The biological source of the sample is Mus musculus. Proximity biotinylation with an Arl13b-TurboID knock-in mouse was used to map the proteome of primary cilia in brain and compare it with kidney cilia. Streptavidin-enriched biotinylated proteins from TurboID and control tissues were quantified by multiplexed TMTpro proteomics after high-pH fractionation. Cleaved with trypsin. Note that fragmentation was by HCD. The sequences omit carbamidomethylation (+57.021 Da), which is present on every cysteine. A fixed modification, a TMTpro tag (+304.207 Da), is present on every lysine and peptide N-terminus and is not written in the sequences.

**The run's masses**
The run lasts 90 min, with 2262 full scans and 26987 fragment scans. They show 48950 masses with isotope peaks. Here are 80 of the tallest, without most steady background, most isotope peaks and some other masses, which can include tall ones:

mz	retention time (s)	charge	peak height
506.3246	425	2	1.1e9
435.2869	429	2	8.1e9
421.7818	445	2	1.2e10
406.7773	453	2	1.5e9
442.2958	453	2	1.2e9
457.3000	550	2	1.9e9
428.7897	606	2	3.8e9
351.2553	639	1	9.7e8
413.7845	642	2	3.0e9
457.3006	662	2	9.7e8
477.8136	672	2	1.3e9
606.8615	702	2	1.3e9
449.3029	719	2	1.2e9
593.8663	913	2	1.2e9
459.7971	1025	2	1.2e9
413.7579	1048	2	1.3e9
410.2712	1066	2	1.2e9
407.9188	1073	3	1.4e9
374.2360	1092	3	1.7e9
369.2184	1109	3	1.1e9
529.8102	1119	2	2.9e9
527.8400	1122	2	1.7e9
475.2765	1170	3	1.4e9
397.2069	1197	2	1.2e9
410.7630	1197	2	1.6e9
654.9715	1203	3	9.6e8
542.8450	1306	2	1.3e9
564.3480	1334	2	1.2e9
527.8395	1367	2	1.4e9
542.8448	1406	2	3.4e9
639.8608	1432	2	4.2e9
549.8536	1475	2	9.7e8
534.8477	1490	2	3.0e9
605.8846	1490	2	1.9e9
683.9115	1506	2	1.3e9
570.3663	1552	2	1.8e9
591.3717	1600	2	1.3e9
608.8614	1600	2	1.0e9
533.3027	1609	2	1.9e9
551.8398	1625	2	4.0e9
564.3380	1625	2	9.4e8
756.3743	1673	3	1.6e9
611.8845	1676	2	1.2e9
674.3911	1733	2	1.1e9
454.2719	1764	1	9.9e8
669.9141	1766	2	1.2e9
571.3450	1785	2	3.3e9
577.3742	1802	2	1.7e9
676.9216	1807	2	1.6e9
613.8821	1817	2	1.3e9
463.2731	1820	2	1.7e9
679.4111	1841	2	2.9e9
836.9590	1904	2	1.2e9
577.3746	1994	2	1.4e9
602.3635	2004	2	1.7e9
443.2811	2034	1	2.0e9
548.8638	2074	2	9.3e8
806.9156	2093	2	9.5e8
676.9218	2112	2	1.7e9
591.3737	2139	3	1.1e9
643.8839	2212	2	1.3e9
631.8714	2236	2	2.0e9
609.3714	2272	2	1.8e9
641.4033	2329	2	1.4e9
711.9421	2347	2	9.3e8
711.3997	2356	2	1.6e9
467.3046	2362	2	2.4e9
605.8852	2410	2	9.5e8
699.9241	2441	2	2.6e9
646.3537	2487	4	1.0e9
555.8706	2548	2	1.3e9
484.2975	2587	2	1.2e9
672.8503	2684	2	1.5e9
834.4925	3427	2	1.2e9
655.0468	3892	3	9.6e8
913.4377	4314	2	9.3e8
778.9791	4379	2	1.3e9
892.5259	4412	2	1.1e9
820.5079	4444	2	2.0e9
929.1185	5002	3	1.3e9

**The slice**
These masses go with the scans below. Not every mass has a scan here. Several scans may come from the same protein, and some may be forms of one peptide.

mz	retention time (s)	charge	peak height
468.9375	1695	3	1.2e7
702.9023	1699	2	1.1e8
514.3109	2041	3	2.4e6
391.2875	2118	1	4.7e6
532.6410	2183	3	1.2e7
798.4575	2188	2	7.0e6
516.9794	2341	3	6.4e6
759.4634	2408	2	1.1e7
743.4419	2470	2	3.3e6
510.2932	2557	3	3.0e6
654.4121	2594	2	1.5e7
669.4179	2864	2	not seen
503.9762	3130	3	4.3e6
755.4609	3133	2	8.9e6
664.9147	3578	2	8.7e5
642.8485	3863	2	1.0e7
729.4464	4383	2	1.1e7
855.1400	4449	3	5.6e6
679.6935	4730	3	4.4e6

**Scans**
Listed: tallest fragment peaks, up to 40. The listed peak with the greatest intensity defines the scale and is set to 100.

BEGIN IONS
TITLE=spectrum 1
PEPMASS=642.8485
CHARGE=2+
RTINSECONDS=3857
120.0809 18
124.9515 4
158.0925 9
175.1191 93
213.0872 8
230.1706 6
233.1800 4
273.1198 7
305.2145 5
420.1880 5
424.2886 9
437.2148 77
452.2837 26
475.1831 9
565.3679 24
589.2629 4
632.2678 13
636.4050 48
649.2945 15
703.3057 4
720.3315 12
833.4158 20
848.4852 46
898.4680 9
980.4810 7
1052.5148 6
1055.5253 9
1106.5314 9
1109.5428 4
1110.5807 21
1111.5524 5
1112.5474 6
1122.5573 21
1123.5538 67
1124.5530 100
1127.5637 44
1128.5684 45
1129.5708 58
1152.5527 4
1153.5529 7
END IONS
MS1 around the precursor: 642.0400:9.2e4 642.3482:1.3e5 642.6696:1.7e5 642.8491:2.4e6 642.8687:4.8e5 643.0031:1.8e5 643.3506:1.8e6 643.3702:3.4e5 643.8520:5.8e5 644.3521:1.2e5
Interpreted peaks: 175.1191: y1 +R | 437.2148: y3 +FD | 649.2945: y5 +PD | 720.3315: y6 +A | 833.4158: y7 +L | 452.2837: b1 +F | 565.3679: b2 +L | 636.4050: b3 +A | 848.4852: b5 +PD | 1110.5807: b7 +FD | 158.0925: y1-NH3 | 273.1198: y2-NH3 | 420.1880: y3-NH3 | 632.2678: y5-NH3 | 703.3057: y6-NH3 | 424.2886: a1 | 213.0872: internal PD | 475.1831: internal PDFD | 120.0809: imm F | 305.2145: intact tag
Leading candidate: FLAPDFDR
Estimated confidence: secure, 99%
From: Very-long-chain (3R)-3-hydroxyacyl-CoA dehydratase 3 (Hacd3, Q8K2C9)

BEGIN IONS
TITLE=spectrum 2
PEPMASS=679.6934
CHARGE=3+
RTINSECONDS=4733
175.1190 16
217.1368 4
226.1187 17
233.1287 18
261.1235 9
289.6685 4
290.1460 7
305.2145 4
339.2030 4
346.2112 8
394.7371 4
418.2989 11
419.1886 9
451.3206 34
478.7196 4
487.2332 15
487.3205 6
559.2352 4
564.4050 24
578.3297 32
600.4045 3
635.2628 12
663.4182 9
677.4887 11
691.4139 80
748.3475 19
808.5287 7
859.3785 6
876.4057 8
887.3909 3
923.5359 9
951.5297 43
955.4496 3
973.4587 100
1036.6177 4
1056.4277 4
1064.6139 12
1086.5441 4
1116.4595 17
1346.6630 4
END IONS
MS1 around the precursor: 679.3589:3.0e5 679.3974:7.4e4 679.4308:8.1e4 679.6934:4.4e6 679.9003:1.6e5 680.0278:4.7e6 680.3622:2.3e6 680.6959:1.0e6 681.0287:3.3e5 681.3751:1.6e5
Interpreted peaks: 175.1190: y1 +R | 290.1460: y2 +D | 419.1886: y3 +E | 635.2628: y5 +TD | 748.3475: y6 +L | 876.4057: y7 +Q | 973.4587: y8 +P | 487.2332: y8^2+ | 1086.5441: y9 +I | 1346.6630: y11 +PY | 418.2989: b1 +L | 578.3297: b2 +C | 691.4139: b3 +L | 951.5297: b5 +PY | 1064.6139: b6 +I | 859.3785: y7-NH3 | 955.4496: y8-H2O | 478.7196: y8-NH3^2+ | 663.4182: a3 | 923.5359: a5 | 1036.6177: a6 | 226.1187: internal PQ | 233.1287: internal PY-CO | 261.1235: internal PY | 339.2030: internal IPQ | 305.2145: intact tag
Leading candidate: LCLPYIPQLTDEDR
Estimated confidence: secure, 99%
From: Protein EFR3 homolog B (Efr3b, Q6ZQ18)

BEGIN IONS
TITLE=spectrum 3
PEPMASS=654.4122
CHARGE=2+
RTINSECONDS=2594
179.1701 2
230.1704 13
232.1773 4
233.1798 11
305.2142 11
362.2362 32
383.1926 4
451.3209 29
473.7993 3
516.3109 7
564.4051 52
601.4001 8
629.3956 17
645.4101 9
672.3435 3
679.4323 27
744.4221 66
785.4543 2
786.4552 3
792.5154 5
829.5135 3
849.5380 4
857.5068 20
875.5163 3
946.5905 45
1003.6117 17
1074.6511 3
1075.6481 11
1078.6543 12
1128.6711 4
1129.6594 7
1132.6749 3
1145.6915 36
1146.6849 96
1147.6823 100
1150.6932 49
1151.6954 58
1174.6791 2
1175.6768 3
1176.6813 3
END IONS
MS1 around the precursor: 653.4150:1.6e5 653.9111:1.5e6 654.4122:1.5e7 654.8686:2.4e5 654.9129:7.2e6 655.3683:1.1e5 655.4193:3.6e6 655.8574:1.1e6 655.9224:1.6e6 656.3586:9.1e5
Interpreted peaks: 451.3209: y1 +K | 564.4051: y2 +I | 679.4323: y3 +D | 792.5154: y4 +I | 849.5380: y5 +G | 946.5905: y6 +P | 473.7993: y6^2+ | 362.2362: b1 +G | 516.3109: b3 +PG | 629.3956: b4 +I | 744.4221: b5 +D | 857.5068: b6 +I | 601.4001: a4 | 829.5135: a6 | 645.4101: precursor-H2O^2+ | 383.1926: internal PGID | 305.2142: intact tag
Leading candidate: GPGIDIK
Estimated confidence: secure, 99%
From: AHNAK nucleoprotein (Ahnak, E9Q616)

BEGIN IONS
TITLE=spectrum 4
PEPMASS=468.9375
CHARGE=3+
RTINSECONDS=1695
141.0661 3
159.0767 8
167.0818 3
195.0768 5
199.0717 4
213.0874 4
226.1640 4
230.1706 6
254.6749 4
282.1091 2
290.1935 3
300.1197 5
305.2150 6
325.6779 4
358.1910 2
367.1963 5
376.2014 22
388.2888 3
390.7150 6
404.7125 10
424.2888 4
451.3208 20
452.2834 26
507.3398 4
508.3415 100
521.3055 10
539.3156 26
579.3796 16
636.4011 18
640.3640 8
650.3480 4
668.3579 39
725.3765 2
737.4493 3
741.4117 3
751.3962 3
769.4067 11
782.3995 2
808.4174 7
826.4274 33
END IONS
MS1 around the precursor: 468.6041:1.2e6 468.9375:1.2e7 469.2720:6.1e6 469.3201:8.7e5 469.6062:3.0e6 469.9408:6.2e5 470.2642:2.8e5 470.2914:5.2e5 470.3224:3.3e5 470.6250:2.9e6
Interpreted peaks: 451.3208: y1 +K | 226.1640: y1^2+ | 579.3796: y2 +Q | 290.1935: y2^2+ | 737.4493: y4 +AS | 452.2834: b1 +F | 539.3156: b2 +S | 668.3579: b3 +E | 826.4274: b5 +AS | 521.3055: b2-H2O | 650.3480: b3-H2O | 808.4174: b5-H2O | 424.2888: a1 | 640.3640: a3 | 141.0661: internal AS-H2O | 159.0767: internal AS | 305.2150: intact tag
Leading candidate: FSEASQK
Estimated confidence: probable, 95%
From: Dystonin (Dst, Q91ZU6)

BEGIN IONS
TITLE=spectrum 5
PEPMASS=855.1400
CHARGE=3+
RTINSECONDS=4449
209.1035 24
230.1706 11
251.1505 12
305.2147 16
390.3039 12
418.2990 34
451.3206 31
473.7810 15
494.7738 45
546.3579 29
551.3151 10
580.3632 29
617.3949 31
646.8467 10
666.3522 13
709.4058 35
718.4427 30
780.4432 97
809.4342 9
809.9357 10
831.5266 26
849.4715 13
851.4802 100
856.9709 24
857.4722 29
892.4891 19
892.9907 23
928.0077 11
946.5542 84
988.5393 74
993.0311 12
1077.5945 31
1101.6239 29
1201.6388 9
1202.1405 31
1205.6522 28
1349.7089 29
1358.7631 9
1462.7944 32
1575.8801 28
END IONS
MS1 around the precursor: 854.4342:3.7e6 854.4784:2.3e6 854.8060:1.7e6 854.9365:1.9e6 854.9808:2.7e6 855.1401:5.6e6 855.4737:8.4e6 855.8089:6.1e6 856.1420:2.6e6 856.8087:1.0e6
Interpreted peaks: 451.3206: y1 +K | 580.3632: y2 +E | 709.4058: y3 +E | 780.4432: y4 +A | 851.4802: y5 +A | 988.5393: y6 +H | 494.7738: y6^2+ | 1101.6239: y7 +I | 551.3151: y7^2+ | 1358.7631: y10 +SGI | 809.4342: y12^2+ +MQ | 418.2990: b1 +L | 546.3579: b2 +Q | 617.3949: b3 +A | 718.4427: b4 +T | 831.5266: b5 +L | 946.5542: b6 +D | 1077.5945: b7 +M | 1205.6522: b8 +Q | 1349.7089: b10 +SG | 1462.7944: b11 +I | 1575.8801: b12 +I | 856.9709: b13^2+ +H | 892.4891: b14^2+ +A | 928.0077: b15^2+ +A | 390.3039: a1 | 849.4715: precursor-NH3^3+ | 209.1035: internal HA | 251.1505: internal IH | 305.2147: intact tag | 809.9357: y12^2+ M+1 | 857.4722: b13^2+ M+1 | 892.9907: b14^2+ M+1
Leading candidate: LQATLDMQSGIIHAAEEK
Estimated confidence: secure, 99%
From: 26S proteasome non-ATPase regulatory subunit 11 (Psmd11, Q8BG32)

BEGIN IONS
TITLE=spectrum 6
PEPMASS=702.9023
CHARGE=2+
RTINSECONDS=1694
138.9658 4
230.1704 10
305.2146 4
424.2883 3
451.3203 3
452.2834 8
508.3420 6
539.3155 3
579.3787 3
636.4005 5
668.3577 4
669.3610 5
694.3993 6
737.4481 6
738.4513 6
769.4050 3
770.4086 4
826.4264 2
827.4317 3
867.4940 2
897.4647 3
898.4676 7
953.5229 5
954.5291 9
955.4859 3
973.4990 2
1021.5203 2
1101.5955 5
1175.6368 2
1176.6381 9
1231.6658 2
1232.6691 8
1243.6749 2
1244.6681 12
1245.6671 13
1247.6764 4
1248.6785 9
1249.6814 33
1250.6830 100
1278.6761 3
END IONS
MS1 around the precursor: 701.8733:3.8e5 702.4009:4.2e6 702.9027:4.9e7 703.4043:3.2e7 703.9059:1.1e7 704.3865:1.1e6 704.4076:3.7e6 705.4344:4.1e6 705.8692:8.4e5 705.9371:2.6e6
Same neutral mass as scan 4, at another charge and at about the same time. Recurring here: scan 4's b1, b2, b3, b5, y1, y2 and y4.
Interpreted peaks: 451.3203: y1 +K | 579.3787: y2 +Q | 737.4481: y4 +AS | 953.5229: y6 +SE | 452.2834: b1 +F | 539.3155: b2 +S | 668.3577: b3 +E | 826.4264: b5 +AS | 424.2883: a1 | 305.2146: intact tag
Leading candidate: FSEASQK
Estimated confidence: probable, 90%
From: Dystonin (Dst, Q91ZU6)

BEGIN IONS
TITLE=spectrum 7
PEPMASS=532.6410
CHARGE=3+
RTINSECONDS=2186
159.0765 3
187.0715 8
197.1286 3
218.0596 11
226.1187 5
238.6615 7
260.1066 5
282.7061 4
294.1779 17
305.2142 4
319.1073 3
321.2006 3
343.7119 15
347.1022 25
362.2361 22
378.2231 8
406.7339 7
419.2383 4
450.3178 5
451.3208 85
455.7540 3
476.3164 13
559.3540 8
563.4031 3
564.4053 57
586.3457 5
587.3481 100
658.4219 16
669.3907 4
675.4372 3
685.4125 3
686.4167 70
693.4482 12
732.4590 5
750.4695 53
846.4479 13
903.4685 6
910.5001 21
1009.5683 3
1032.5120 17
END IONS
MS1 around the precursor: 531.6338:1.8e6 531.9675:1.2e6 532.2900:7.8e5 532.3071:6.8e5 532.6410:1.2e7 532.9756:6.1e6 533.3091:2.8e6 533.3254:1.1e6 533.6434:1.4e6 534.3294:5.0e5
Interpreted peaks: 451.3208: y1 +K | 564.4053: y2 +L | 282.7061: y2^2+ | 693.4482: y3 +E | 750.4695: y4 +G | 910.5001: y5 +C | 455.7540: y5^2+ | 1009.5683: y6 +V | 362.2361: b1 +G | 587.3481: b3 +PQ | 686.4167: b4 +V | 846.4479: b5 +C | 903.4685: b6 +G | 1032.5120: b7 +E | 675.4372: y3-H2O | 732.4590: y4-H2O | 669.3907: b4-NH3 | 559.3540: a3 | 658.4219: a4 | 159.0765: internal GE-CO | 187.0715: internal GE | 218.0596: internal CG | 226.1187: internal PQ | 260.1066: internal VC | 347.1022: internal CGE | 305.2142: intact tag
Leading candidate: GPQVCGELK
Estimated confidence: secure, 99%
From: AHNAK nucleoprotein (Ahnak, E9Q616)

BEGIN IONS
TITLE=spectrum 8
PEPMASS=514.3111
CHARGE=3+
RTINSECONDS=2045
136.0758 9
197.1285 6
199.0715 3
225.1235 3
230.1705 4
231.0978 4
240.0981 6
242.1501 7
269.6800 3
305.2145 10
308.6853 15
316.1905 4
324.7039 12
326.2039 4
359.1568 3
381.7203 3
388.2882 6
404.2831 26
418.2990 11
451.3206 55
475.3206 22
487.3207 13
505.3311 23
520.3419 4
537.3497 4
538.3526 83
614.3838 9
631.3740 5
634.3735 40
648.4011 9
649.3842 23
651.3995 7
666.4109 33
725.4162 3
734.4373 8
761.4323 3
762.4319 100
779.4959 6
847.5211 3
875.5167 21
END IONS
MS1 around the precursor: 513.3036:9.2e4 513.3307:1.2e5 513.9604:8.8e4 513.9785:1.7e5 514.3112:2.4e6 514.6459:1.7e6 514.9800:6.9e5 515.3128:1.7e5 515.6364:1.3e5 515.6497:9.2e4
Interpreted peaks: 451.3206: y1 +K | 538.3526: y2 +S | 269.6800: y2^2+ | 666.4109: y3 +Q | 779.4959: y4 +L | 404.2831: b1 +V | 505.3311: b2 +T | 634.3735: b3 +E | 762.4319: b4 +Q | 875.5167: b5 +L | 520.3419: y2-H2O | 648.4011: y3-H2O | 649.3842: y3-NH3 | 324.7039: y3-H2O^2+ | 487.3207: b2-H2O | 734.4373: a4 | 847.5211: a5 | 231.0978: internal TE | 242.1501: internal QL | 359.1568: internal TEQ | 305.2145: intact tag
Leading candidate: VTEQLQSK
Estimated confidence: secure, 99%
From: Dystonin (Dst, Q91ZU6)

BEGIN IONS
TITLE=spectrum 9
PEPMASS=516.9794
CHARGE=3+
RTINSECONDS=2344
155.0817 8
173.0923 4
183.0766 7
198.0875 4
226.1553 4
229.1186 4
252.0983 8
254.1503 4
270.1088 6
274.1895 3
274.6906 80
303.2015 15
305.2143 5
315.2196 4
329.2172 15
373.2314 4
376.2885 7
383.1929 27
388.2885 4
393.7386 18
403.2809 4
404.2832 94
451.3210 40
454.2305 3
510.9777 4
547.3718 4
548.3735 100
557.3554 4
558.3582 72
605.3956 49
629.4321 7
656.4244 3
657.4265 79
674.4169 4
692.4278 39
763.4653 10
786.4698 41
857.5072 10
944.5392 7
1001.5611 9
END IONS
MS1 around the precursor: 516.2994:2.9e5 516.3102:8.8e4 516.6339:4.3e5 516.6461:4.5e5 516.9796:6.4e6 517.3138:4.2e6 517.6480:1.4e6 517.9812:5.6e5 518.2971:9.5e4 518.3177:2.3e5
Interpreted peaks: 451.3210: y1 +K | 548.3735: y2 +P | 274.6906: y2^2+ | 605.3956: y3 +G | 303.2015: y3^2+ | 692.4278: y4 +S | 763.4653: y5 +A | 404.2832: b1 +V | 558.3582: b3 +PG | 657.4265: b4 +V | 786.4698: b5 +E | 857.5072: b6 +A | 944.5392: b7 +S | 1001.5611: b8 +G | 674.4169: y4-H2O | 373.2314: y5-H2O^2+ | 376.2885: a1 | 629.4321: a4 | 510.9777: precursor-H2O^3+ | 155.0817: internal PG | 229.1186: internal VE | 254.1503: internal PGV | 383.1929: internal PGVE | 454.2305: internal PGVEA | 305.2143: intact tag
Leading candidate: VPGVEASGPK
Estimated confidence: secure, 99%
From: AHNAK nucleoprotein (Ahnak, E9Q616)

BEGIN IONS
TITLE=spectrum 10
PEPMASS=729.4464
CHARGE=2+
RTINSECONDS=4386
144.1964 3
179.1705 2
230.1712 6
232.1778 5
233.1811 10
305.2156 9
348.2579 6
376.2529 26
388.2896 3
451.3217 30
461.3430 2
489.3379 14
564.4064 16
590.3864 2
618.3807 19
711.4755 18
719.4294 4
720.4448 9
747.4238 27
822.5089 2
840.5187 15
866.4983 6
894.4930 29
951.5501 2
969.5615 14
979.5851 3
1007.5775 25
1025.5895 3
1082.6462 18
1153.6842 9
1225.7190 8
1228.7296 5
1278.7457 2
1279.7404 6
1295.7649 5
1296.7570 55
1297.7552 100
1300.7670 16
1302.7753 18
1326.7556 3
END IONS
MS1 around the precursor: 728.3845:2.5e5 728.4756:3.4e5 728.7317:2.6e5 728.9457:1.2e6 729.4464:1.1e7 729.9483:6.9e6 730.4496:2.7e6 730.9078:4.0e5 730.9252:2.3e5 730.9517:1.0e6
Interpreted peaks: 451.3217: y1 +K | 564.4064: y2 +L | 711.4755: y3 +F | 840.5187: y4 +E | 969.5615: y5 +E | 1082.6462: y6 +L | 376.2529: b1 +A | 489.3379: b2 +L | 618.3807: b3 +E | 747.4238: b4 +E | 894.4930: b5 +F | 1007.5775: b6 +L | 822.5089: y4-H2O | 951.5501: y5-H2O | 348.2579: a1 | 461.3430: a2 | 590.3864: a3 | 719.4294: a4 | 866.4983: a5 | 979.5851: a6 | 720.4448: precursor-H2O^2+ | 305.2156: intact tag
Leading candidate: ALEEFLK
Estimated confidence: uncertain, 45%
Other contenders: LAEEFLK (outside chance, 30%)
The order of two neighbouring residues is in doubt.

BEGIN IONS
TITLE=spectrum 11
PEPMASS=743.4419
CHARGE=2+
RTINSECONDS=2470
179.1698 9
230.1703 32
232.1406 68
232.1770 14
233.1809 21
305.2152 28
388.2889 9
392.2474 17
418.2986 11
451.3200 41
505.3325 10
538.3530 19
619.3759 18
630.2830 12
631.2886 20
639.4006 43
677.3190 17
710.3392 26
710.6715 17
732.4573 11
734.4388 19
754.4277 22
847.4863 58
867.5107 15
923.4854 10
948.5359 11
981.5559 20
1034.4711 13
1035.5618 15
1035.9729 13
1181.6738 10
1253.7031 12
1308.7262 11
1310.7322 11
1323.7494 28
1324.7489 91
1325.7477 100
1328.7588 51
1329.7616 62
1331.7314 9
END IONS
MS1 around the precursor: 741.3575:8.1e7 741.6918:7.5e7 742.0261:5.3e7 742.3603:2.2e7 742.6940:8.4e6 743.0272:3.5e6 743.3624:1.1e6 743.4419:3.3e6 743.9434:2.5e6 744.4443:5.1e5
Interpreted peaks: 451.3200: y1 +K | 538.3530: y2 +S | 639.4006: y3 +T | 754.4277: y4 +D | 867.5107: y5 +L | 981.5559: y6 +N | 392.2474: b1 +S | 505.3325: b2 +L | 619.3759: b3 +N | 732.4573: b4 +L | 847.4863: b5 +D | 948.5359: b6 +T | 1035.5618: b7 +S | 734.4388: precursor-H2O^2+ | 305.2152: intact tag
Leading candidate: SLNLDTSK
Estimated confidence: secure, 99%
From: AHNAK nucleoprotein (Ahnak, E9Q616)

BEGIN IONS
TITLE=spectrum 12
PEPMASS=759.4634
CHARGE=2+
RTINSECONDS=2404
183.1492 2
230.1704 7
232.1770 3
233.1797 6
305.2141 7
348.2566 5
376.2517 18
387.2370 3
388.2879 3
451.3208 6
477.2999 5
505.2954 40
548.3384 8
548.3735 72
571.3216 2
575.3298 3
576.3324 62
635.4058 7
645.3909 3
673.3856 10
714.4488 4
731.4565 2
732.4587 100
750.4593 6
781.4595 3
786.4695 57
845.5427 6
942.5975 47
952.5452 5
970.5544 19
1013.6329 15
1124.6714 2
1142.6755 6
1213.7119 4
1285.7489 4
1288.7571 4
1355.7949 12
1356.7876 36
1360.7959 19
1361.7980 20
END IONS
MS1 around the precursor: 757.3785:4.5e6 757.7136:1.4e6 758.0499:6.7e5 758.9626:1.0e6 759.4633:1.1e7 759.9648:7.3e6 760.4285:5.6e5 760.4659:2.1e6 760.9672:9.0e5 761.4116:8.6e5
Interpreted peaks: 451.3208: y1 +K | 548.3735: y2 +P | 635.4058: y3 +S | 732.4587: y4 +P | 845.5427: y5 +L | 942.5975: y6 +P | 1013.6329: y7 +A | 1142.6755: y8 +E | 376.2517: b1 +A | 505.2954: b2 +E | 576.3324: b3 +A | 673.3856: b4 +P | 786.4695: b5 +L | 970.5544: b7 +PS | 714.4488: y4-H2O | 1124.6714: y8-H2O | 952.5452: b7-H2O | 348.2566: a1 | 477.2999: a2 | 548.3384: a3 | 645.3909: a4 | 750.4593: precursor-H2O^2+ | 305.2141: intact tag
Leading candidate: AEAPLPSPK
Estimated confidence: secure, 99%
From: AHNAK nucleoprotein (Ahnak, E9Q616)

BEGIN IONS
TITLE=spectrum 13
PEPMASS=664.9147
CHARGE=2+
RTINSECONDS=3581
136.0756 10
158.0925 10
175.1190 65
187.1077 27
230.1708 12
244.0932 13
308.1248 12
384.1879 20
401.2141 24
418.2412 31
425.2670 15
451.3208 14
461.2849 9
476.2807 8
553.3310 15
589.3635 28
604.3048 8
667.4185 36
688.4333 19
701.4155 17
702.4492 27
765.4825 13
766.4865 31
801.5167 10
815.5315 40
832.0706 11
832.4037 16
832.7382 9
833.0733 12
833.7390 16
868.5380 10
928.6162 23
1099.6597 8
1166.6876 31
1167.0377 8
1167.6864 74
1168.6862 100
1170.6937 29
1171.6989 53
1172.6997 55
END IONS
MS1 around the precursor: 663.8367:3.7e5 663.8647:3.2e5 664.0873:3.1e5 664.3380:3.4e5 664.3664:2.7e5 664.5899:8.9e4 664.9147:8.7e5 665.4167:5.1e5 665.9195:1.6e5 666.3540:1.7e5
Interpreted peaks: 175.1190: y1 +R | 401.2141: y3 +PE | 476.2807: b2 +GN | 589.3635: b3 +I | 702.4492: b4 +I | 815.5315: b5 +L | 928.6162: b6 +I | 158.0925: y1-NH3 | 384.1879: y3-NH3
Leading candidate: GNIILIPER
Estimated confidence: secure, 99%
From: Phospholipid phosphatase-related protein type 4 (Plppr4, Q7TME0)

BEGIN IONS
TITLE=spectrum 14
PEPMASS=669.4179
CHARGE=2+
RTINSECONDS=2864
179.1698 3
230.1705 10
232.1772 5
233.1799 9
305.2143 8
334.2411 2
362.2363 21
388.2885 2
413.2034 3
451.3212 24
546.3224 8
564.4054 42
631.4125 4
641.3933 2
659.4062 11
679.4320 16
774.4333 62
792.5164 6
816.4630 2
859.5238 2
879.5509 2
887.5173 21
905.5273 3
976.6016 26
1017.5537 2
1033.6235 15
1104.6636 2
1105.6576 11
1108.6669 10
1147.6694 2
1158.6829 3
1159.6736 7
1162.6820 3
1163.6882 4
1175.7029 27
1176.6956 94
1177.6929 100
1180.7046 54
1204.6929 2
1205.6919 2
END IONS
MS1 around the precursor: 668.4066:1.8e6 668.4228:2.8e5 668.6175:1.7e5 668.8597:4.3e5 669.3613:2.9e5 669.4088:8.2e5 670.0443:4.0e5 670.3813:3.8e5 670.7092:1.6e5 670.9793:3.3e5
Interpreted peaks: 451.3212: y1 +K | 564.4054: y2 +I | 679.4320: y3 +D | 792.5164: y4 +L | 879.5509: y5 +S | 976.6016: y6 +P | 362.2363: b1 +G | 546.3224: b3 +PS | 659.4062: b4 +L | 774.4333: b5 +D | 887.5173: b6 +I | 641.3933: b4-H2O | 334.2411: a1 | 631.4125: a4 | 859.5238: a6 | 413.2034: internal PSLD | 305.2143: intact tag
Leading candidate: GPSLDIK
Estimated confidence: secure, 99%
From: AHNAK nucleoprotein (Ahnak, E9Q616)

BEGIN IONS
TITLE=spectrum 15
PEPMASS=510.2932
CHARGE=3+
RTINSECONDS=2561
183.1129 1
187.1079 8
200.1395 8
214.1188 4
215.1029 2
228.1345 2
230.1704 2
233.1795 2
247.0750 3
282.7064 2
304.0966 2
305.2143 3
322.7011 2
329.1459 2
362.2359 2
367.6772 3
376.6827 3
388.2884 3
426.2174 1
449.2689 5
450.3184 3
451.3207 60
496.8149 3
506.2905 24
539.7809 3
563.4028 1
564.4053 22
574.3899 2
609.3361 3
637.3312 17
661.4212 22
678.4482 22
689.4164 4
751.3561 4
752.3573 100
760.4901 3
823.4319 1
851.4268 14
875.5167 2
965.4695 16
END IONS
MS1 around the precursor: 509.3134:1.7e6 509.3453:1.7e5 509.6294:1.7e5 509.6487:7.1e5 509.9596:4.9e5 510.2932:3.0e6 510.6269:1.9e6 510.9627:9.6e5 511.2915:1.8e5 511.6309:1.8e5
Interpreted peaks: 451.3207: y1 +K | 564.4053: y2 +L | 282.7064: y2^2+ | 678.4482: y3 +N | 362.2359: b1 +G | 449.2689: b2 +S | 506.2905: b3 +G | 637.3312: b4 +M | 752.3573: b5 +D | 851.4268: b6 +V | 965.4695: b7 +N | 661.4212: y3-NH3 | 760.4901: y4-NH3 | 875.5167: y5-NH3 | 609.3361: a4 | 823.4319: a6 | 187.1079: internal DV-CO | 200.1395: internal NL-CO | 214.1188: internal VN | 215.1029: internal DV | 228.1345: internal NL | 247.0750: internal MD | 304.0966: internal GMD | 329.1459: internal DVN | 305.2143: intact tag
Leading candidate: GSGMDVNLK
Estimated confidence: secure, 99%
From: AHNAK nucleoprotein (Ahnak, E9Q616)

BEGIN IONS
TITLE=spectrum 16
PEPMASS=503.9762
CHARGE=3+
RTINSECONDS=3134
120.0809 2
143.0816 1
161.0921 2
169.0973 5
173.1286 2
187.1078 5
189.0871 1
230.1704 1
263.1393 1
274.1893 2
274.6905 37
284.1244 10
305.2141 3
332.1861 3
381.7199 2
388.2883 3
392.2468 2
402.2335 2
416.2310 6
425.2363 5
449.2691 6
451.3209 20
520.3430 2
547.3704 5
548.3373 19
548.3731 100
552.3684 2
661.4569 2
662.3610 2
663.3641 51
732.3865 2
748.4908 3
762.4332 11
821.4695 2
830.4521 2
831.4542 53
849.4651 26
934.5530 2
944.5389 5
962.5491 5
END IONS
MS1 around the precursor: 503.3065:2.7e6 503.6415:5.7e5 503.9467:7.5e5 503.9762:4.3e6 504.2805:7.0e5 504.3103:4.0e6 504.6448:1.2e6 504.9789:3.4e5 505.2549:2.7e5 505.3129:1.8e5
Interpreted peaks: 451.3209: y1 +K | 548.3731: y2 +P | 274.6905: y2^2+ | 661.4569: y3 +L | 748.4908: y4 +S | 392.2468: b1 +S | 449.2691: b2 +G | 548.3373: b3 +V | 663.3641: b4 +D | 762.4332: b5 +V | 849.4651: b6 +S | 962.5491: b7 +L | 831.4542: b6-H2O | 944.5389: b7-H2O | 520.3430: a3 | 821.4695: a6 | 934.5530: a7 | 169.0973: internal VS-H2O | 187.1078: internal VS | 305.2141: intact tag
Leading candidate: SGVDVSLPK
Estimated confidence: secure, 99%
From: AHNAK nucleoprotein (Ahnak, E9Q616)

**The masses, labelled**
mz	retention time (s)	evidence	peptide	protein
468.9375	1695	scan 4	FSEASQK	Dst
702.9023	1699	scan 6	FSEASQK	Dst
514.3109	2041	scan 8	VTEQLQSK	Dst
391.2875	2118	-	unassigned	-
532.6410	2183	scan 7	GPQVCGELK	Ahnak
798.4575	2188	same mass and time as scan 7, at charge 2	GPQVCGELK	Ahnak
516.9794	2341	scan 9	VPGVEASGPK	Ahnak
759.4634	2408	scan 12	AEAPLPSPK	Ahnak
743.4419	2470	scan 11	SLNLDTSK	Ahnak
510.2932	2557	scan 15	GSGMDVNLK	Ahnak
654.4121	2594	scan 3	GPGIDIK	Ahnak
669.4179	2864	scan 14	GPSLDIK	Ahnak
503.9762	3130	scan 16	SGVDVSLPK	Ahnak
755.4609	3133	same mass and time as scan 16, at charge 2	SGVDVSLPK	Ahnak
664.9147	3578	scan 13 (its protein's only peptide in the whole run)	GNIILIPER	Plppr4 (rests on one peptide)
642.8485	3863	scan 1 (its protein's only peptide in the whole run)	FLAPDFDR	Hacd3 (rests on one peptide)
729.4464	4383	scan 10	ALEEFLK (only a guess)	-
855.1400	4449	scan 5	LQATLDMQSGIIHAAEEK	Psmd11
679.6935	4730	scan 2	LCLPYIPQLTDEDR	Efr3b

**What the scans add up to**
- Scans 3, 7, 9, 11, 12, 14, 15 and 16: 8 peptides of AHNAK nucleoprotein (Ahnak, E9Q616). These scans cover residues 1714-1722, 2978-2984, 4194-4200, 4884-4892, 4925-4934, 5206-5223 and 5378-5385 of its 5656 residues.
- Scans 4, 6 and 8: 2 peptides of Dystonin (Dst, Q91ZU6). These scans cover residues 4178-4184 and 4977-4984 of its 7393 residues.